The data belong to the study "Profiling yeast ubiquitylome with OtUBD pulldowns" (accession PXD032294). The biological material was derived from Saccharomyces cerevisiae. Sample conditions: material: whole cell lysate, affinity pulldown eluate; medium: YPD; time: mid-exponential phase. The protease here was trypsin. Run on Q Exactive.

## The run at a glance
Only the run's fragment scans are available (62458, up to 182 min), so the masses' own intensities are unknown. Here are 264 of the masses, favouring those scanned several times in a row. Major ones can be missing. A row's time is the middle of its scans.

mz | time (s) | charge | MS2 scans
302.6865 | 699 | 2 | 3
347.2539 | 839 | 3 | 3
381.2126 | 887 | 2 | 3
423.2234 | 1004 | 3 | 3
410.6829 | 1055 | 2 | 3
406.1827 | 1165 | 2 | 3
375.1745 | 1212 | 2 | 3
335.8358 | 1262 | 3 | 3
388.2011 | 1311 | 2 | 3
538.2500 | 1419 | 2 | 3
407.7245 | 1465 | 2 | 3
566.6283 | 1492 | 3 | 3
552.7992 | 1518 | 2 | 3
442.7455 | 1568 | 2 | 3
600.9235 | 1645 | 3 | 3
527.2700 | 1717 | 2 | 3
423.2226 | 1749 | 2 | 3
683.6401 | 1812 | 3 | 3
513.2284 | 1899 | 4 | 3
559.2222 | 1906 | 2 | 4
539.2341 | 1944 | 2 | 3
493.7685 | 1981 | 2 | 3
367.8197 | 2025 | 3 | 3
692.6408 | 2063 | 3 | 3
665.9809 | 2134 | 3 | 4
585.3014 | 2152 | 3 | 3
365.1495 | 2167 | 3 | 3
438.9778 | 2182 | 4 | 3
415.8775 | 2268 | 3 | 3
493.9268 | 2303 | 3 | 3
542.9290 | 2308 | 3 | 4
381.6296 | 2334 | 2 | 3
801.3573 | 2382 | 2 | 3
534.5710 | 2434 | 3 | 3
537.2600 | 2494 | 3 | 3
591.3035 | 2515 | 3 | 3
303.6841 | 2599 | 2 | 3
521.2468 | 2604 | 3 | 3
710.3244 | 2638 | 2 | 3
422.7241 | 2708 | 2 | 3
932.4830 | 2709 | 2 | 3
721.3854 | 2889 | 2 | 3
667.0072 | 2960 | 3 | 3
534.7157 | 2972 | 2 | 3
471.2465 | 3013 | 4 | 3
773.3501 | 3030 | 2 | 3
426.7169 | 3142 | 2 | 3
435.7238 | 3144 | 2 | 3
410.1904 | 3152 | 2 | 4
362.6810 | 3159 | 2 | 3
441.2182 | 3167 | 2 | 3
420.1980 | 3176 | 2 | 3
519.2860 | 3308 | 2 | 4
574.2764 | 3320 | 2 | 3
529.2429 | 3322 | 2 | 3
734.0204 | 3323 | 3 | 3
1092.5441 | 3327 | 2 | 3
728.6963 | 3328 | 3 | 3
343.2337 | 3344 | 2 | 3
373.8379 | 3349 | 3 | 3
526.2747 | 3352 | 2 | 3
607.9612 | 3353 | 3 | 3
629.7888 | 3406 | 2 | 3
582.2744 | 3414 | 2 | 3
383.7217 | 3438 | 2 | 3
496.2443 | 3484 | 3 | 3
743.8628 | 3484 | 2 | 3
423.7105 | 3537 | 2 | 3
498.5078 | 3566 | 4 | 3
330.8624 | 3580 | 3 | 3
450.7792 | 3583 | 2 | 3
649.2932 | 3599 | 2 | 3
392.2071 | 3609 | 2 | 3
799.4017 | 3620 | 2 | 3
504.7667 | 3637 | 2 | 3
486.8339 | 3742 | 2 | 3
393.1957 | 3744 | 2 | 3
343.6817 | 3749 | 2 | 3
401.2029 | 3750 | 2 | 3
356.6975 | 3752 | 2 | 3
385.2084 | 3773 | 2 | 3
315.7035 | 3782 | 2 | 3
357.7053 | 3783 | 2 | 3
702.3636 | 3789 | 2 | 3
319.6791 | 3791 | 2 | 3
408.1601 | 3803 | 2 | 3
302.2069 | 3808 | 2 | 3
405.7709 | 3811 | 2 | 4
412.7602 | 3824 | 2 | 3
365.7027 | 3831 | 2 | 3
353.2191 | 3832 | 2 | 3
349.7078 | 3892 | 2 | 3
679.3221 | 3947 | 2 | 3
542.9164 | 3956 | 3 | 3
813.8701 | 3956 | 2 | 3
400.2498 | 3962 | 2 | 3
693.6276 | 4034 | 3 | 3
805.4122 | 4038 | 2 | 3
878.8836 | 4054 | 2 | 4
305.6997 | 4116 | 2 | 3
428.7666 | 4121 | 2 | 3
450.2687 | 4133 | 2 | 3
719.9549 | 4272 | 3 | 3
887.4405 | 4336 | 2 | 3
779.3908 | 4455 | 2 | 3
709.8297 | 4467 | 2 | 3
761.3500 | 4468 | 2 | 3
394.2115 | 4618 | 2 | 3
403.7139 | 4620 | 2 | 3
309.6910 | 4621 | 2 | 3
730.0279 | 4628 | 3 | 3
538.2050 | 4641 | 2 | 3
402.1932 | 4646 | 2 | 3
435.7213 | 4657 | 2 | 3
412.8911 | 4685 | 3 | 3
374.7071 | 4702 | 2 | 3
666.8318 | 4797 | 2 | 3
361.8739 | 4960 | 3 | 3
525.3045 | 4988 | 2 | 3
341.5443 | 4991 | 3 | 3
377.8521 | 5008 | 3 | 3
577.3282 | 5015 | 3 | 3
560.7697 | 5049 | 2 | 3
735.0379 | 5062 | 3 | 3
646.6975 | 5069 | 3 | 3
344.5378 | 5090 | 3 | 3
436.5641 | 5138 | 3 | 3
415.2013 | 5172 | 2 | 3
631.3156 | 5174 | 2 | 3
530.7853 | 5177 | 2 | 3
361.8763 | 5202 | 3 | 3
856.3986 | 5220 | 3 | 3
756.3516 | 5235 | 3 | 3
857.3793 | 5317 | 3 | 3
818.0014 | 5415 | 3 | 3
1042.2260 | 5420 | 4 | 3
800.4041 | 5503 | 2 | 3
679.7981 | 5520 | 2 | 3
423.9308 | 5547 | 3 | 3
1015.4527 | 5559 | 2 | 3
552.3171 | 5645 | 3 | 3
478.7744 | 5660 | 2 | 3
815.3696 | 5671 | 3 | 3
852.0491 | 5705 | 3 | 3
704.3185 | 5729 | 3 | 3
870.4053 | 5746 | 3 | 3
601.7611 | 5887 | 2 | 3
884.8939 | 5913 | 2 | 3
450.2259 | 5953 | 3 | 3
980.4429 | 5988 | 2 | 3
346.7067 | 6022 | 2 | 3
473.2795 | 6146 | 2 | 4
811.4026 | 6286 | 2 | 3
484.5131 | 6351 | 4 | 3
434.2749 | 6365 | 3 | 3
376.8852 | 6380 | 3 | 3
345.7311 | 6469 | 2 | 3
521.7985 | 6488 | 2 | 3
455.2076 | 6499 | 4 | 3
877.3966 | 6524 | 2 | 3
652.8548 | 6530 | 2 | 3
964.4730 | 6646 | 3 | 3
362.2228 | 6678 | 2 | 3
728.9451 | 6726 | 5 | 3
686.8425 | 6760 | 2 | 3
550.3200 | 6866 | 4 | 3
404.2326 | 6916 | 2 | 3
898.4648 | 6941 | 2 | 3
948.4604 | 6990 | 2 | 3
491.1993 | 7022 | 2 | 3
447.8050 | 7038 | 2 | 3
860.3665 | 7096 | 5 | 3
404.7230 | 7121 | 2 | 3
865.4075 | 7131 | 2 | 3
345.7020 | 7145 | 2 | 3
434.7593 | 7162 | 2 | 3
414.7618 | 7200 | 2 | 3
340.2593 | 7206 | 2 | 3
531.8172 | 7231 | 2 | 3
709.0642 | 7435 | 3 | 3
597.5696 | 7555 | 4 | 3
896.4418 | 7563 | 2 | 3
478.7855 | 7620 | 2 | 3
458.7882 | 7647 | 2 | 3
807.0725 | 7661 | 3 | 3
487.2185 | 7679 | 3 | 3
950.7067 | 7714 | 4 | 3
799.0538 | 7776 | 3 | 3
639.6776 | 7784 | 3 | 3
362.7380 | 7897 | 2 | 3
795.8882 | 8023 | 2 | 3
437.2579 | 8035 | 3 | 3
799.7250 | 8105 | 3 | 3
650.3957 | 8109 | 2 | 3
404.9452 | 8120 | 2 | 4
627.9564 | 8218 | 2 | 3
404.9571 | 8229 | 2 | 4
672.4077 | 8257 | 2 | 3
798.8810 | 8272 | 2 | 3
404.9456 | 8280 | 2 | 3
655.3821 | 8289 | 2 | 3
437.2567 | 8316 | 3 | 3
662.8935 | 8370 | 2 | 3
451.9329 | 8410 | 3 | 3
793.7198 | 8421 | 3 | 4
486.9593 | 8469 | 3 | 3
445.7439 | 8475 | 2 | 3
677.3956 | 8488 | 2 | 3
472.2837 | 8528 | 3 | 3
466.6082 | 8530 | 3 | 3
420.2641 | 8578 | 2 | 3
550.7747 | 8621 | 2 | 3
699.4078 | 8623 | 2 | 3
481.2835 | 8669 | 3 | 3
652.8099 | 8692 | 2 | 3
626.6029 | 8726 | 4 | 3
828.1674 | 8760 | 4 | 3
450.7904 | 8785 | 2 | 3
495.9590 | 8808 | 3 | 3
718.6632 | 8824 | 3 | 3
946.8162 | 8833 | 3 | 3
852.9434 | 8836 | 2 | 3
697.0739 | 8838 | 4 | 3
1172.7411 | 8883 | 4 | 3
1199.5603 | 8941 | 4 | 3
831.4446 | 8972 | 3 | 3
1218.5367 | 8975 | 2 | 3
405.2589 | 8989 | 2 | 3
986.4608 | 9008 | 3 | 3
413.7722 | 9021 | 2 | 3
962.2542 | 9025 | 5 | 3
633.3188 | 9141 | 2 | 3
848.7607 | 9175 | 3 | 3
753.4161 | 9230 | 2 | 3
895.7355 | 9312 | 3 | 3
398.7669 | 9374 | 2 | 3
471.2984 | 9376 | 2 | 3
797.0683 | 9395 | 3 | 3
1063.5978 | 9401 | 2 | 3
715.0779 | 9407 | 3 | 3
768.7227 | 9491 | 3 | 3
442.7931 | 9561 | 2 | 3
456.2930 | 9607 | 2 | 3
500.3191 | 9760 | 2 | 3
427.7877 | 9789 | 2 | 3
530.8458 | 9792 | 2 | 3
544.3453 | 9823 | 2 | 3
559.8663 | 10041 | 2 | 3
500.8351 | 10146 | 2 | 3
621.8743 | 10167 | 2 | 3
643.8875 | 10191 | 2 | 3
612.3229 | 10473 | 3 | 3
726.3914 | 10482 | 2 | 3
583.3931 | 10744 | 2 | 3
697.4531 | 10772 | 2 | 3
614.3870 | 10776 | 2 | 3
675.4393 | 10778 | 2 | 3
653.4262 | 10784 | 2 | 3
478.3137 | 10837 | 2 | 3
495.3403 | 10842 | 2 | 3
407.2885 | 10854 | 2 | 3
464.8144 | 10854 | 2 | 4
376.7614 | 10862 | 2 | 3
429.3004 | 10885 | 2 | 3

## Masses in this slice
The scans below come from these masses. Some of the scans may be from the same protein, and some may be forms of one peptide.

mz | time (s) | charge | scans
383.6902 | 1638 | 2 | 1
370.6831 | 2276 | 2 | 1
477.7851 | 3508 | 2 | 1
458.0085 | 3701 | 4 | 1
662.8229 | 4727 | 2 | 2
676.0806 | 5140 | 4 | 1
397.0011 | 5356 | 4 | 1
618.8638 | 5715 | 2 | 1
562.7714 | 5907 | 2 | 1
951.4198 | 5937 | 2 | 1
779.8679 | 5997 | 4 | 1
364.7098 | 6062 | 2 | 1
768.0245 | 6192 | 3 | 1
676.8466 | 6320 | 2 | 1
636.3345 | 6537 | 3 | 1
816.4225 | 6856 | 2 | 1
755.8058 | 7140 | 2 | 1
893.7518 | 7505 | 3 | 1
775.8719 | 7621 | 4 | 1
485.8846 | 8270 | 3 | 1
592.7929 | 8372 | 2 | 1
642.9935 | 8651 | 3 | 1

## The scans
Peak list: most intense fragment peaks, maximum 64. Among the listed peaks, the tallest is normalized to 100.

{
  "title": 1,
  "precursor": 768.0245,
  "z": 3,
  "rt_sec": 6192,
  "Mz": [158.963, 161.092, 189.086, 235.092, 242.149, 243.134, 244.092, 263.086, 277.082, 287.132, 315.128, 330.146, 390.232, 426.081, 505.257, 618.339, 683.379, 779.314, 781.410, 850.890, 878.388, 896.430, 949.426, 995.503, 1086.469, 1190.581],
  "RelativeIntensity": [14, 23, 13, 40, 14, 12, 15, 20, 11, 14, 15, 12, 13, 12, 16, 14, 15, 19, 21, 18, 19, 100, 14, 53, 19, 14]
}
Fragment annotation: y7 = 779.314; y8 +V = 878.388; y9 +A = 949.426; y10 +H = 1086.469; b2 +TS = 189.086; a2 = 161.092
Peptide call: TSN(+0.98)GAAVVTDVAQHAVSDSDNNK isolated at M+1
Confidence: 45%
Alternatives: TSNGAAVVTDVAQ(+0.98)HAVSDSDNNK isolated at M+1 - 10%
Protein: Probable palmitoyltransferase AKR2 (AKR2, Q12013), if the peptide is right

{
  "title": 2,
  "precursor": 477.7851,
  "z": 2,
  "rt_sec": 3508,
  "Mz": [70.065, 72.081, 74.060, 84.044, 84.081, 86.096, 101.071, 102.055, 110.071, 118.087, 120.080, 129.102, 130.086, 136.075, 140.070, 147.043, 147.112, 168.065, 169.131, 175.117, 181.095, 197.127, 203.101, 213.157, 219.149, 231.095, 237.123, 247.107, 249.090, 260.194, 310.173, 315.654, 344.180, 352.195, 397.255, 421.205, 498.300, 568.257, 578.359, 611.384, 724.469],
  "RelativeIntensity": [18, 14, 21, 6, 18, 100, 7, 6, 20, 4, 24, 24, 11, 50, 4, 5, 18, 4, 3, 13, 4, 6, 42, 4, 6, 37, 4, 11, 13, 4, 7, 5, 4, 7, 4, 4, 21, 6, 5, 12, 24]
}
Fragment annotation: y1 +K = 147.112; y2 +L = 260.194; y3 +H = 397.255; y4 +T = 498.300; y5 +I = 611.384; y6 +L = 724.469; b2 +TE = 231.095; b3 +L = 344.180; y1-H2O = 129.102; y1-NH3 = 130.086; a1 = 74.060; a2 = 203.101; ITH internal = 352.195; immonium E-H2O = 84.044; immonium K-NH3 = 84.081; immonium L/I = 86.096; immonium E = 102.055; immonium H = 110.071
Peptide call: TELITHLK
Confidence: 99%
Protein: Myosin-5 (MYO5, Q04439)

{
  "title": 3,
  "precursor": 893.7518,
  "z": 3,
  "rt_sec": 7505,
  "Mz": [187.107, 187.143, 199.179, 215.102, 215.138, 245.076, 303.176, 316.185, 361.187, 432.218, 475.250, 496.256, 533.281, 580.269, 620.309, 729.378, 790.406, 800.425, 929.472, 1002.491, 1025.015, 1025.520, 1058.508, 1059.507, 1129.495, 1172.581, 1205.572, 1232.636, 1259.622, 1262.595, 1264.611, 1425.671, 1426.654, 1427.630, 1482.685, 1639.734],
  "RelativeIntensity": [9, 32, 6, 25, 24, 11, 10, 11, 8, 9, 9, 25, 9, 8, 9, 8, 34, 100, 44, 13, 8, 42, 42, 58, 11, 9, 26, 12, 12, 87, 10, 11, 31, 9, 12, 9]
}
Fragment annotation: nothing assigned
Peptide call: none found

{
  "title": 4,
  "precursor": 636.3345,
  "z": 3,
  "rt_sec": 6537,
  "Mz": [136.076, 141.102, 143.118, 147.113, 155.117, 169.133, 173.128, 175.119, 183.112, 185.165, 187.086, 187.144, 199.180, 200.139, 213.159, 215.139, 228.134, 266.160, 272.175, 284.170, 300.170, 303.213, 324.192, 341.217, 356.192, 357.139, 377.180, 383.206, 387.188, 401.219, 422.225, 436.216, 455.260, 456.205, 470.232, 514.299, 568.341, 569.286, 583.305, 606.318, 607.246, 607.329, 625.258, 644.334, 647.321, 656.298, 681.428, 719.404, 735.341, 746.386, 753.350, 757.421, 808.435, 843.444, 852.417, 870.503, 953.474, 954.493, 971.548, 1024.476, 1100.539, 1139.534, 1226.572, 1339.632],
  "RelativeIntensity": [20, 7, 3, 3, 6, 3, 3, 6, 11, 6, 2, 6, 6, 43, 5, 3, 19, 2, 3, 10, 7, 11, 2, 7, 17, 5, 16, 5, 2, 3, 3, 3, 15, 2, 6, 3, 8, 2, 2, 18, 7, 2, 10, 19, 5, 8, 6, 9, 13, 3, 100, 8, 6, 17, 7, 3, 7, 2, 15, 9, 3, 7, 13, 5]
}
Fragment annotation: y1 +K = 147.113; y2 +H = 284.170; y4 +GE = 470.232; y6 +GE = 656.298; y7 +P = 753.350; y7^2 = 377.180; y8 +V = 852.417; y9 +T = 953.474; y11 +DA = 1139.534; y12 +S = 1226.572; y13 +I = 1339.632; b2 +NL = 228.134; b3 +Q = 356.192; b4 +V = 455.260; b5 +I = 568.341; b6 +I = 681.428; y2-H2O = 266.160; y7-H2O = 735.341; a2 = 200.139; VI-CO internal = 185.165; VI internal = 213.159; LQV internal = 341.217; ISDA internal = 387.188; PGEGEH internal = 607.246
Peptide call: NLQVIISDATVPGEGEHK
Confidence: 99%
Protein: 5'-3' exoribonuclease 2 (RAT1, Q02792)

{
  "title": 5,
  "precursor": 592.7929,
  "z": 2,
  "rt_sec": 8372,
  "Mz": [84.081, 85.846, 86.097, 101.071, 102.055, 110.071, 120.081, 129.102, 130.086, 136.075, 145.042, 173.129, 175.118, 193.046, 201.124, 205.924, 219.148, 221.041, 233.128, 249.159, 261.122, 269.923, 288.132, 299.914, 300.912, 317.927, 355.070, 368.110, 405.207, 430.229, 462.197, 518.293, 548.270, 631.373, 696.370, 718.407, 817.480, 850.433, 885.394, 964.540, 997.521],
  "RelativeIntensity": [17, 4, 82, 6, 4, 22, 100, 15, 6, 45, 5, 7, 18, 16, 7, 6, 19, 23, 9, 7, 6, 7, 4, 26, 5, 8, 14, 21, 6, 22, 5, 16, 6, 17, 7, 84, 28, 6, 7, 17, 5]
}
Fragment annotation: y1 +R = 175.118; y3 +TE = 405.207; y4 +I = 518.293; y5 +L = 631.373; y6 +S = 718.407; y7 +V = 817.480; y8 +F = 964.540; b2 +AC(+45.99) = 221.041; b3 +F = 368.110; y9-H2O^2 = 548.270; a2 = 193.046; SL-CO internal = 173.129; SL internal = 201.124; immonium L/I = 86.097; immonium E = 102.055; immonium F = 120.081
Peptide call: AC(+45.99)FVSLITER
Confidence: 99%
Protein: Mannosyltransferase KTR6 (KTR6, P54070)

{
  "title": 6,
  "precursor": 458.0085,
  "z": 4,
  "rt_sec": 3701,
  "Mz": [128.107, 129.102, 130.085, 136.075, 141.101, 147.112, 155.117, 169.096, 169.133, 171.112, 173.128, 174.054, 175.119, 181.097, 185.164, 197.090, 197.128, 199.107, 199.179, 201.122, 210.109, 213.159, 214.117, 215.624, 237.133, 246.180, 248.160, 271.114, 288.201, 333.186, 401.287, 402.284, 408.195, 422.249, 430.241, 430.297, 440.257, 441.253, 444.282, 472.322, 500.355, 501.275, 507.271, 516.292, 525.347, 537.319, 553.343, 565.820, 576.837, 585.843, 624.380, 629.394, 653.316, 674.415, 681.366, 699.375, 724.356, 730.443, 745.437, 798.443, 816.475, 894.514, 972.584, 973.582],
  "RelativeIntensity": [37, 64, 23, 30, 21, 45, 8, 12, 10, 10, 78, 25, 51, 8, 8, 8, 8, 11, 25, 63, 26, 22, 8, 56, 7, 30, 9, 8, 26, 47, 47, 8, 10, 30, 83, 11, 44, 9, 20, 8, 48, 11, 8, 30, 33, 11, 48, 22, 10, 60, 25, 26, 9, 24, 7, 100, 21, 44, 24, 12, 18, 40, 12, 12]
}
Fragment annotation: y1 +R = 175.119; y3 +AS = 333.186; y4 +P = 430.241; y4^2 = 215.624; y5 +A = 501.275; y7 +PT = 699.375; y8 +V = 798.443; b4 = 440.257; b5 +I = 553.343; b6 +A = 624.380; b9 +AAQ = 894.514; b10^2 +H = 516.292; b11^2 +V = 565.820; y7-H2O = 681.366; b2-NH3 = 237.133; b4-H2O = 422.249; a5 = 525.347; AAA internal = 214.117; AAQH internal = 408.195
Peptide call: RPVSIAAAQHVPTAPASR
Confidence: 99%
Protein: Myosin-5 (MYO5, Q04439)

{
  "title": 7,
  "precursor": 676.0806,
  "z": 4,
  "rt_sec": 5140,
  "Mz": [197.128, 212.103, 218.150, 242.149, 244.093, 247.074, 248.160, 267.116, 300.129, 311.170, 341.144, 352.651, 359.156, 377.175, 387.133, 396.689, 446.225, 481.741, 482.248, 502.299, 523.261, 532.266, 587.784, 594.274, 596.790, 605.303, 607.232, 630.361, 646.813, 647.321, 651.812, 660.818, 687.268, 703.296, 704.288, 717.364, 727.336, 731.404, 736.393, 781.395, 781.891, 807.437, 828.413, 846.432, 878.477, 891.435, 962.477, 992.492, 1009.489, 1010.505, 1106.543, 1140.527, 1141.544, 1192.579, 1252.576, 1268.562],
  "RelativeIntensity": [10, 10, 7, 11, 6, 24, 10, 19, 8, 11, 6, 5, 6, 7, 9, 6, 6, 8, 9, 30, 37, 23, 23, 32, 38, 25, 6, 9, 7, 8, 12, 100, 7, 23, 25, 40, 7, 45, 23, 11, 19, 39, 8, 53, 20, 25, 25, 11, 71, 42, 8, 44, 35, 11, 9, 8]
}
Fragment annotation: y2 +AK = 218.150; y5 +GNL = 502.299; y6 +Q = 630.361; y7 +T = 731.404; y8 +D = 846.432; y9 +Y = 1009.489; y10 +M = 1140.527; b5 = 594.274; b7^2 +PT = 396.689; b8 +V = 891.435; b8^2 = 446.225; b9 +A = 962.477; b9^2 = 481.741; b10^2 +T = 532.266; b11 +E = 1192.579; b11^2 = 596.790; b12^2 +Q = 660.818; b13^2 +L = 717.364; b14^2 +Q = 781.395; y8-H2O = 828.413; b10-H2O^2 = 523.261; b11-H2O^2 = 587.784; b12-H2O^2 = 651.812; QL internal = 242.149; QD internal = 244.093; QGN internal = 300.129; TEQ-H2O internal = 341.144; TEQ internal = 359.156; b14^2 isotope = 781.891
Peptide call: GQDRHPTVATEQLQMYDTQGNLAK
Confidence: 99%
Protein: 5'-3' exoribonuclease 2 (RAT1, Q02792)

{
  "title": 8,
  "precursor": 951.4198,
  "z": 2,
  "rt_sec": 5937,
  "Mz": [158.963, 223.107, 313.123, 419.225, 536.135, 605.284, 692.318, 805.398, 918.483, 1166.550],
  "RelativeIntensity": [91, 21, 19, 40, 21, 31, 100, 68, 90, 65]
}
Fragment annotation: y5 = 419.225; y7 +GE = 605.284; y8 +S = 692.318; y9 +I = 805.398; y10 +I = 918.483; y12 +C(+45.99)V = 1166.550; a2 = 223.107
Peptide call: SYNENQC(+45.99)VIISGESGAGK
Confidence: 90%
Protein: Myosin-5 (MYO5, Q04439) (or a close relative)

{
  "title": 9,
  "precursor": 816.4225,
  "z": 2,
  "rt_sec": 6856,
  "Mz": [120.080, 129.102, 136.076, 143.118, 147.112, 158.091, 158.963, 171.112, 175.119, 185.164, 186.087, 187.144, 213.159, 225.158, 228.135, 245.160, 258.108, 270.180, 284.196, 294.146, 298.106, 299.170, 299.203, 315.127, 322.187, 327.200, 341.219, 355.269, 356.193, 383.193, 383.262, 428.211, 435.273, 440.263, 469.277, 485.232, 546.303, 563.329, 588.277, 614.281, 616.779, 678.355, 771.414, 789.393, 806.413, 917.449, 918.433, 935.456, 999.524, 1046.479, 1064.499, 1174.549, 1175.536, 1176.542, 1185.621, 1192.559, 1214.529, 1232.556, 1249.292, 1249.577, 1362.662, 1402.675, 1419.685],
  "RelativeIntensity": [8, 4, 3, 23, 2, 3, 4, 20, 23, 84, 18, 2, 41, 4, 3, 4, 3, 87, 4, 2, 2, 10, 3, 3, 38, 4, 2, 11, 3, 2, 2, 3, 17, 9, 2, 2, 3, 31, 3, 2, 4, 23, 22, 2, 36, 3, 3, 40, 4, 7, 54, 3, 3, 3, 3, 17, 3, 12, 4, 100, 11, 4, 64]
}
Fragment annotation: y1 +R = 175.119; y2 +F = 322.187; y3 +I = 435.273; y4 +Q = 563.329; y5 +D = 678.355; y6 +Q = 806.413; y7 +E = 935.456; y8 +E = 1064.499; y9 +Q = 1192.559; y10 +G = 1249.577; y11 +L = 1362.662; y12 +G = 1419.685; b2 +VI = 213.159; b3 +G = 270.180; b4 +L = 383.262; y1-NH3 = 158.091; y4-NH3 = 546.303; y6-NH3 = 789.393; y7-H2O = 917.449; y7-NH3 = 918.433; y8-H2O = 1046.479; y9-H2O = 1174.549; y9-NH3 = 1175.536; y10-NH3 = 1232.556; y10-NH3^2 = 616.779; a2 = 185.164; a4 = 355.269; IG-CO internal = 143.118; IG internal = 171.112; GQ internal = 186.087; GLG internal = 228.135; QE internal = 258.108; IGL internal = 284.196; LGQ internal = 299.170; GQE internal = 315.127; IGLG internal = 341.219; GLGQ internal = 356.193; LGQE internal = 428.211; QDQI internal = 485.232; immonium F = 120.080; y9-NH3 isotope = 1176.542
Peptide call: VIGLGQEEQDQIFR
Confidence: 99%
Protein: Myosin-5 (MYO5, Q04439)

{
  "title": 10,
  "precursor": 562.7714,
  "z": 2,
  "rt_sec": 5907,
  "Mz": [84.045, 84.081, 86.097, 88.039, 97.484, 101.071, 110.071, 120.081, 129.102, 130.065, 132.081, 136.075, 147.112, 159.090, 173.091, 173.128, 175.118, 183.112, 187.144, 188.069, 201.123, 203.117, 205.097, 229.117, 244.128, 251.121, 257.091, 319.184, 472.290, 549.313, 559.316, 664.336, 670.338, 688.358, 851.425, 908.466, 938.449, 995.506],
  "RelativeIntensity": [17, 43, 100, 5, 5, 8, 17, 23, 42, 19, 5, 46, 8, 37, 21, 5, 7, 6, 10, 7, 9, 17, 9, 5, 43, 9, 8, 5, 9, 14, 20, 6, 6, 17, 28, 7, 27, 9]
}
Fragment annotation: y1 +R = 175.118; y4 +PLS = 472.290; y5 +S = 559.316; y6 +E = 688.358; y7 +Y = 851.425; y8 +S = 938.449; LS-CO internal = 173.128; LS-H2O internal = 183.112; LS internal = 201.123; immonium E-H2O = 84.045; immonium L/I = 86.097; immonium Y = 136.075; immonium W = 159.090
Peptide call: WSYESPLSR
Confidence: 99%
Protein: Nuclear fusion protein FUS1 (FUS1, P11710)

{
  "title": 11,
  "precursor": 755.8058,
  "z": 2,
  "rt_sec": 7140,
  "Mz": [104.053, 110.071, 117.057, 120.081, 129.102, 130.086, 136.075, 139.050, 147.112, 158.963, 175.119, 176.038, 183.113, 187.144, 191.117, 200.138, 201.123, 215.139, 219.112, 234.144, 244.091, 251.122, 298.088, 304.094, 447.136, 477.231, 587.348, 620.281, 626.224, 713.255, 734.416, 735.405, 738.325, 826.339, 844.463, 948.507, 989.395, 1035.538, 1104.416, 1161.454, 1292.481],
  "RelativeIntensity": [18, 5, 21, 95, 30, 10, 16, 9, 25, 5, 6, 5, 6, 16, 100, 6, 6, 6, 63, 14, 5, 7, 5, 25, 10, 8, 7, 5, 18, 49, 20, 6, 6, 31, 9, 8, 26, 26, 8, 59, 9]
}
Fragment annotation: y1 +K = 147.112; y2 +S = 234.144; y4 +NE = 477.231; y5 +C(+45.99) = 626.224; y6 +S = 713.255; y7 +L = 826.339; y8 +Y = 989.395; y9 +D = 1104.416; y10 +G = 1161.454; y11 +M = 1292.481; b2 +AF = 219.112; y1-H2O = 129.102; y1-NH3 = 130.086; a2 = 191.117; LS-H2O internal = 183.113; LS internal = 201.123; NE internal = 244.091; MGD internal = 304.094; immonium M = 104.053; immonium F = 120.081; immonium Y = 136.075
Peptide call: AFMGDYLSC(+45.99)NESK
Confidence: 99%
Protein: Myosin-5 (MYO5, Q04439) (or a close relative)

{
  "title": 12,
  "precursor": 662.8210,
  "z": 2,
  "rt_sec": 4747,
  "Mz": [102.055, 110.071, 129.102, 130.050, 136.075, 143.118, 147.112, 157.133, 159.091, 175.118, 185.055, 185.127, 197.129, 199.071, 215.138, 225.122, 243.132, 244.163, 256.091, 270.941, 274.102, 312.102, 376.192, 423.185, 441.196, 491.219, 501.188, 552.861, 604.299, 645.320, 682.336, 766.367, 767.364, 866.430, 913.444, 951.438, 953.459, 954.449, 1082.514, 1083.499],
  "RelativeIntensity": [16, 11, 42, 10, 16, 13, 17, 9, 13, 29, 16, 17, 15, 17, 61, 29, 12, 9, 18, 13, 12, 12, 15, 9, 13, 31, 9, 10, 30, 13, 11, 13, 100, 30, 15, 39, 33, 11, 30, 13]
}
Fragment annotation: y1 +R = 175.118; y3 +SN = 376.192; y4 +D = 491.219; y5 +L = 604.299; y6 +Y = 767.364; y7 +V = 866.430; y8 +S = 953.459; y9 +E = 1082.514; b2 +EL = 243.132; b2-H2O = 225.122; b4-H2O = 441.196; a1 = 102.055; a2 = 215.138; immonium Y = 136.075
Peptide call: ELESVYLDSNR
Confidence: 99%
Protein: Regulatory protein MIG2 (MIG2, P53035)

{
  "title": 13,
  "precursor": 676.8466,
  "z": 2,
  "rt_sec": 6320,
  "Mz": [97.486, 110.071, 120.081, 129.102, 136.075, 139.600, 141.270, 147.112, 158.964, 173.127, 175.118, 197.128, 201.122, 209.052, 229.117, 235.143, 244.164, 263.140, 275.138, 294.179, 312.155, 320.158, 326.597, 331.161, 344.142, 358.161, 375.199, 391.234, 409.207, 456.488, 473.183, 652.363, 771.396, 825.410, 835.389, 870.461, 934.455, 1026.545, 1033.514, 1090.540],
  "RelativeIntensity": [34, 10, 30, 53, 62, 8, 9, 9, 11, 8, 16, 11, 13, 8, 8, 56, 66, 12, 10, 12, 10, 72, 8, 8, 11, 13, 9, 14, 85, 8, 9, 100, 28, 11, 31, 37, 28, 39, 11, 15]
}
Fragment annotation: y1 +R = 175.118; y3 +AE = 375.199; y7 = 835.389; y8 +V = 934.455; y9 +V = 1033.514; y10 +G = 1090.540; b2 +VY = 263.140; b3 +G = 320.158; y7-CH4SO = 771.396; y8-CH4SO = 870.461; y10-CH4SO = 1026.545; a2 = 235.143; immonium Y = 136.075
Peptide call: VYGVVEM(+15.99)ALAER
Confidence: 99%
Protein: Transcriptional regulator URE2 (URE2, P23202)

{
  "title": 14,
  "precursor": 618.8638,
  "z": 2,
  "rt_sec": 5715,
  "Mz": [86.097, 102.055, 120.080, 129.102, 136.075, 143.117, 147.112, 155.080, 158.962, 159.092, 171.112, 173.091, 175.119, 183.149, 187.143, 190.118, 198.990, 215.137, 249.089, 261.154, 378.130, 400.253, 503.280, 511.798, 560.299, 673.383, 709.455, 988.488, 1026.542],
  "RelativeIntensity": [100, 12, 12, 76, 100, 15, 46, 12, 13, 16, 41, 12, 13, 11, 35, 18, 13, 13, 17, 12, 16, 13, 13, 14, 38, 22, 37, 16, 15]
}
Fragment annotation: nothing assigned
Peptide call: unidentified

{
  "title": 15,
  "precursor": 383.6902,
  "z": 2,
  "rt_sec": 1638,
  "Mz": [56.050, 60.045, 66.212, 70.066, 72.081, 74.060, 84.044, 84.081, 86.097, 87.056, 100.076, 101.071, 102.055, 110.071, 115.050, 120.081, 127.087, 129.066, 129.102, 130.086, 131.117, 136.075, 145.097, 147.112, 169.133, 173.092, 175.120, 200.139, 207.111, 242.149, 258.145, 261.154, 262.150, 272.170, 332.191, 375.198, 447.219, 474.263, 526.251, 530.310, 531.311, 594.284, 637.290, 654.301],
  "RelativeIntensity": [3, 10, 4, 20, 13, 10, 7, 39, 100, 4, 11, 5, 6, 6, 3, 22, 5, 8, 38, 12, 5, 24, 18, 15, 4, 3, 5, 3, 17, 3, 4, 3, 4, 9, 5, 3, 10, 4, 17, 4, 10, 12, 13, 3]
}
Fragment annotation: y1 +K = 147.112; y2 +N = 261.154; y3 +A = 332.191; y4 +D = 447.219; y5 +F = 594.284; b2 +AT = 173.092; y1-H2O = 129.102; y1-NH3 = 130.086; a2 = 145.097; immonium T = 74.060; immonium K-NH3 = 84.081; immonium N = 87.056; immonium F = 120.081
Peptide call: ATFDANK
Confidence: 99%
Protein: a variant or close relative of Myosin-5 (MYO5, Q04439)

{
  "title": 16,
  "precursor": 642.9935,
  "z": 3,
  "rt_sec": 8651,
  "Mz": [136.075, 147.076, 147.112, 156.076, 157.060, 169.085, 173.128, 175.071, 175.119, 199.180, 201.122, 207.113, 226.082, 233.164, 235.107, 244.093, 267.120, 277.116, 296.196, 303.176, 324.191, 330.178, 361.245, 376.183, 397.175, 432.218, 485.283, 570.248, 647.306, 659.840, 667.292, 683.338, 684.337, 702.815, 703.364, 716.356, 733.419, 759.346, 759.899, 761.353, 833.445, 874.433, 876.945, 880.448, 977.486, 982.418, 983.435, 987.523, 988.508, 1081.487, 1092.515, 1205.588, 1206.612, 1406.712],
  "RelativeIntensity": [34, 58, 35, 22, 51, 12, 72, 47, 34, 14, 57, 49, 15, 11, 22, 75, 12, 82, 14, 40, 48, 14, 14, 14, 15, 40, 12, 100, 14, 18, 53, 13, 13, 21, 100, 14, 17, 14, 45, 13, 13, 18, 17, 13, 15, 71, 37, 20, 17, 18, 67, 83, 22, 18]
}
Fragment annotation: y1 +K = 147.112; y3 +TL = 361.245; y6 +TRD = 733.419; y8 +DE = 977.486; y9 +D = 1092.515; y10 +L = 1205.588; y11^2 +I = 659.840; y12^2 +S = 703.364; y13^2 +I = 759.899; y14^2 +F = 833.445; y15^2 +S = 876.945; b2 +SS = 175.071; b2-H2O = 157.060; b3-H2O = 244.093; a2 = 147.076
Peptide call: SSSFISILDDETRDTLK
Confidence: 99%
Protein: Uridine kinase (URK1, P27515)

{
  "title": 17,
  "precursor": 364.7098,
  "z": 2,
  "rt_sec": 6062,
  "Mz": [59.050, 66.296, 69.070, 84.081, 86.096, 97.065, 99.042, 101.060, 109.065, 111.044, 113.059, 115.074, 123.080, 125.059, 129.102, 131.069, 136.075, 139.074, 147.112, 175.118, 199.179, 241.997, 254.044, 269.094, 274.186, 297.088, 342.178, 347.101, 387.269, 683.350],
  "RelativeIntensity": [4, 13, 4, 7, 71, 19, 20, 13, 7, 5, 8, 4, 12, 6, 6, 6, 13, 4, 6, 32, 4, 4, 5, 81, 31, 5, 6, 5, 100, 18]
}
Fragment annotation: nothing assigned
Peptide call: no confident match

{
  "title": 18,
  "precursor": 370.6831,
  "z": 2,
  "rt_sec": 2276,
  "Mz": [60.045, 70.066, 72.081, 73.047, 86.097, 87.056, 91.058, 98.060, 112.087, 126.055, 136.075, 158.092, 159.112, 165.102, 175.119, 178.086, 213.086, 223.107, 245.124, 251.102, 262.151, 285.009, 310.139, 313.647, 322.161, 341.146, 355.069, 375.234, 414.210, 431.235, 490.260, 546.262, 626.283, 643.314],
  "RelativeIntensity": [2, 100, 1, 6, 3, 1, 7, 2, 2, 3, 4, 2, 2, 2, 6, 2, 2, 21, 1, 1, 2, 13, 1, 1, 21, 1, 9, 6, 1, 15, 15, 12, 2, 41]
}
Fragment annotation: nothing assigned
Peptide call: no peptide assigned

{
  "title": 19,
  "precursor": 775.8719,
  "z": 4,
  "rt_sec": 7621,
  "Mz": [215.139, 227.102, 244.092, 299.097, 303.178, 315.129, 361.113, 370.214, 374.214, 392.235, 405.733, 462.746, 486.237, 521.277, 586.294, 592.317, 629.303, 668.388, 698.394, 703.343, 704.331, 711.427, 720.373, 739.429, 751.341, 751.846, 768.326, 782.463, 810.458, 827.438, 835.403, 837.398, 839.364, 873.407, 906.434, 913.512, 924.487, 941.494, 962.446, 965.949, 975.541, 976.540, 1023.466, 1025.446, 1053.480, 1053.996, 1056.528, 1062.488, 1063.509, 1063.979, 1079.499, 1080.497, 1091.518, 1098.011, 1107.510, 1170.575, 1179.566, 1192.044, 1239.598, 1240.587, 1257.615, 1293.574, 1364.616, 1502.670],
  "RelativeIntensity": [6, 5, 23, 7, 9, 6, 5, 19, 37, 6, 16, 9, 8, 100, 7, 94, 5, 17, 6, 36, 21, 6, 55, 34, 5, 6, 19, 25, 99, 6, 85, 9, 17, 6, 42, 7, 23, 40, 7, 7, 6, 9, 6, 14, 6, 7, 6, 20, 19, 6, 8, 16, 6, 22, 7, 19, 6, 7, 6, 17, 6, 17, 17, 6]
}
Fragment annotation: y2 +QR = 303.178; y3 +A = 374.214; y4 +F = 521.277; y5 +A = 592.317; y6 +Q = 720.373; y7 +D = 835.403; y8 +A = 906.434; y10 +NA = 1091.518; y12 +DS = 1293.574; y13 +A = 1364.616; y14^2 +H = 751.341; y19^2 = 965.949; y20^2 +D = 1023.466; y21^2 +N = 1080.497; b6 = 668.388; b7 +A = 739.429; b7^2 = 370.214; b8 +A = 810.458; b8^2 = 405.733; b9 +M = 941.494; b11 +ND = 1170.575; b12 +S = 1257.615; b12^2 = 629.303; b21^2 = 1062.488; b22^2 +A = 1098.011; y6-NH3 = 703.343; b9-NH3 = 924.487; b9-NH3^2 = 462.746; b12-H2O = 1239.598; b12-NH3 = 1240.587; b21-H2O^2 = 1053.480; b21-NH3^2 = 1053.996; a7 = 711.427; a8 = 782.463; DQ internal = 244.092; ADQ internal = 315.129; y14^2 isotope = 751.846
Peptide call: RPPGIFAAMNDSVATAHADSNAADQAFAQR
Confidence: 99%
Protein: Myosin-5 (MYO5, Q04439)

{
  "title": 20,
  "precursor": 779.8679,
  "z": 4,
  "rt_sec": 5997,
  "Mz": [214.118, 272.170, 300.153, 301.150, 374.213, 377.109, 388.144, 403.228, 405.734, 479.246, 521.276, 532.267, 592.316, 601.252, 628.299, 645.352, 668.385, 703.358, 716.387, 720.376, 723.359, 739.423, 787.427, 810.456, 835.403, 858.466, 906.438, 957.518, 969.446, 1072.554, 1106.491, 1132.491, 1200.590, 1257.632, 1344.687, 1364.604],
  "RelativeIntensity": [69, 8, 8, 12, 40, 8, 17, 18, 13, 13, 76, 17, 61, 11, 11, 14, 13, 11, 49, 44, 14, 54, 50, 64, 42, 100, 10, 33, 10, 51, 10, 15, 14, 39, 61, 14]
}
Relative to scan 19, this peptide measures about 15.98 Da heavier. The peaks in common include that scan's b8^2, y3, y4, y5, y6, y7, y8 and y13.
Fragment annotation: y3 +AQR = 374.213; y4 +F = 521.276; y5 +A = 592.316; y6 +Q = 720.376; y7 +D = 835.403; y8 +A = 906.438; y13 = 1364.604; b6 = 668.385; b7 +A = 739.423; b8 +A = 810.456; b8^2 = 405.734; b9^2 +M(+15.99) = 479.246; y6-NH3 = 703.358; b12-H2O^2 = 628.299; M(+15.99)ND internal = 377.109; ADSN internal = 388.144
Peptide call: RPPGIFAAM(+15.99)NDSVATAHADSNAADQAFAQR
Confidence: 90%
Protein: Myosin-5 (MYO5, Q04439)

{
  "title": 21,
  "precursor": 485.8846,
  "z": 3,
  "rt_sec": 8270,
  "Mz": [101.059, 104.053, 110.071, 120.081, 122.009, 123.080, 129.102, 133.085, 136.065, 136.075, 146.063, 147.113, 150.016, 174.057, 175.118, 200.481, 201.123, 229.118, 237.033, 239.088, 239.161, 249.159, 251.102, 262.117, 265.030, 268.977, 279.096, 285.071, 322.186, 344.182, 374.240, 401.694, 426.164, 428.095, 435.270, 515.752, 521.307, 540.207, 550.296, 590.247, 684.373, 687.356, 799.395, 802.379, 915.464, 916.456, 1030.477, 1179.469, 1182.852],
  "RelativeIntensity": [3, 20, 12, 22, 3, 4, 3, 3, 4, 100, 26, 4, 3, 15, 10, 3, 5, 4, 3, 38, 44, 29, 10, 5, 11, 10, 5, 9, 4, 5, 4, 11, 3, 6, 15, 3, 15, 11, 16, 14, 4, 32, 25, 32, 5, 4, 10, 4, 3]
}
Fragment annotation: y1 +R = 175.118; y2 +F = 322.186; y3 +L = 435.270; y4 +D = 550.296; y5 +H = 687.356; y5^2 = 344.182; y6 +D = 802.379; y6^2 = 401.694; y7 +I = 915.464; y8^2 +D = 515.752; y9^2 +C(+45.99) = 590.247; a2 = 249.159; DI-CO internal = 201.123; DI internal = 229.118; C(+45.99)D-CO internal = 237.033; C(+45.99)D internal = 265.030; YC(+45.99)D internal = 428.095; immonium H = 110.071; immonium F = 120.081; immonium Y = 136.075
Peptide call: LYC(+45.99)DIDHDLFR
Confidence: 99%
Protein: Mannosyltransferase KTR6 (KTR6, P54070)

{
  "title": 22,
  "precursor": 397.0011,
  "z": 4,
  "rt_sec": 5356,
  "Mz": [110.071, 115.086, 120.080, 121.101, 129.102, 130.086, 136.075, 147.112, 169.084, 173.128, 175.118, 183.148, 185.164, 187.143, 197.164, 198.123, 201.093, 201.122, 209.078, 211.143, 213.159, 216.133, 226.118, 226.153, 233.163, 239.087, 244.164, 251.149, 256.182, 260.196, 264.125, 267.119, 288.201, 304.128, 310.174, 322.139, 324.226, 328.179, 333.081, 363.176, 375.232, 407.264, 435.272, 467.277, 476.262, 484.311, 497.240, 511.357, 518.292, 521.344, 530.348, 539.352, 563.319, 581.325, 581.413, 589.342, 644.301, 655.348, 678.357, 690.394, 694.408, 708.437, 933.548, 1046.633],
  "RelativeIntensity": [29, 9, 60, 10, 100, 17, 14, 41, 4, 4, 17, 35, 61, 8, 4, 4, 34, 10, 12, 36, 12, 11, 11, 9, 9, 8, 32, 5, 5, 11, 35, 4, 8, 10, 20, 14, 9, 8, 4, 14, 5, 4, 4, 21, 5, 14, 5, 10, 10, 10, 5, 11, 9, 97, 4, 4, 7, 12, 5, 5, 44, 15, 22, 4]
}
Fragment annotation: y1 +K = 147.112; y2 +P = 244.164; y6 = 708.437; y8 +PQ = 933.548; y8^2 = 467.277; y9 +I = 1046.633; b2 +IS = 201.122; b5 +KPI = 539.352; y1-H2O = 129.102; y1-NH3 = 130.086; y2-H2O = 226.153; b5-H2O = 521.344; a2 = 173.128; a5 = 511.357; PII internal = 324.226; PQH internal = 363.176; IPQH internal = 476.262; PQHIL internal = 589.342; PQHILT internal = 690.394; immonium H = 110.071
Peptide call: ISKPIIPQHILTPK
Confidence: 90%
Protein: Nuclear fusion protein FUS1 (FUS1, P11710)

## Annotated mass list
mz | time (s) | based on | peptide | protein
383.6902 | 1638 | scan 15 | ATFDANK | a variant or close relative of MYO5
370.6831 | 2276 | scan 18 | unknown | -
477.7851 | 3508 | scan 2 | TELITHLK | MYO5
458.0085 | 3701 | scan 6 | RPVSIAAAQHVPTAPASR | MYO5
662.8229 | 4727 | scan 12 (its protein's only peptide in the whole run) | ELESVYLDSNR | MIG2 (rests on one peptide)
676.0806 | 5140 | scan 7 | GQDRHPTVATEQLQMYDTQGNLAK | RAT1
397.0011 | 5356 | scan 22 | ISKPIIPQHILTPK | FUS1
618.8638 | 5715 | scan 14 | unknown | -
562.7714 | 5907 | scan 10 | WSYESPLSR | FUS1
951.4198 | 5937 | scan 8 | SYNENQC(+45.99)VIISGESGAGK | MYO5 (or a close relative)
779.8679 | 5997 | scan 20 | RPPGIFAAM(+15.99)NDSVATAHADSNAADQAFAQR | MYO5
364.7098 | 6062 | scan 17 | unknown | -
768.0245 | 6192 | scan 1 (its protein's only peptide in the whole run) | TSN(+0.98)GAAVVTDVAQHAVSDSDNNK isolated at M+1 (only a guess) | AKR2, if the peptide is right (rests on one peptide)
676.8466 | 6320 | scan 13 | VYGVVEM(+15.99)ALAER | URE2
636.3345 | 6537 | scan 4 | NLQVIISDATVPGEGEHK | RAT1
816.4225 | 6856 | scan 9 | VIGLGQEEQDQIFR | MYO5
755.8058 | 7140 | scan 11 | AFMGDYLSC(+45.99)NESK | MYO5 (or a close relative)
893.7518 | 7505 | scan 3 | unknown | -
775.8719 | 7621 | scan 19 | RPPGIFAAMNDSVATAHADSNAADQAFAQR | MYO5
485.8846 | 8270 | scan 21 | LYC(+45.99)DIDHDLFR | KTR6
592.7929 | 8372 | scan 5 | AC(+45.99)FVSLITER | KTR6
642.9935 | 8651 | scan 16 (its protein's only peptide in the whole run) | SSSFISILDDETRDTLK | URK1 (rests on one peptide)

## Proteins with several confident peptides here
- Scans 2, 6, 8, 9, 11, 15, 19 and 20: 7 peptides of Myosin-5 (MYO5, Q04439) or of its close relatives.
- Scans 4 and 7: 2 peptides of 5'-3' exoribonuclease 2 (RAT1, Q02792). These scans cover residues 190-207 and 418-441 of its 1006 residues.
- Scans 5 and 21: 2 peptides of Mannosyltransferase KTR6 (KTR6, P54070). These scans cover residues 119-128 and 257-267 of its 446 residues.
- Scans 10 and 22: 2 peptides of Nuclear fusion protein FUS1 (FUS1, P11710). These scans cover residues 167-180 and 252-260 of its 512 residues.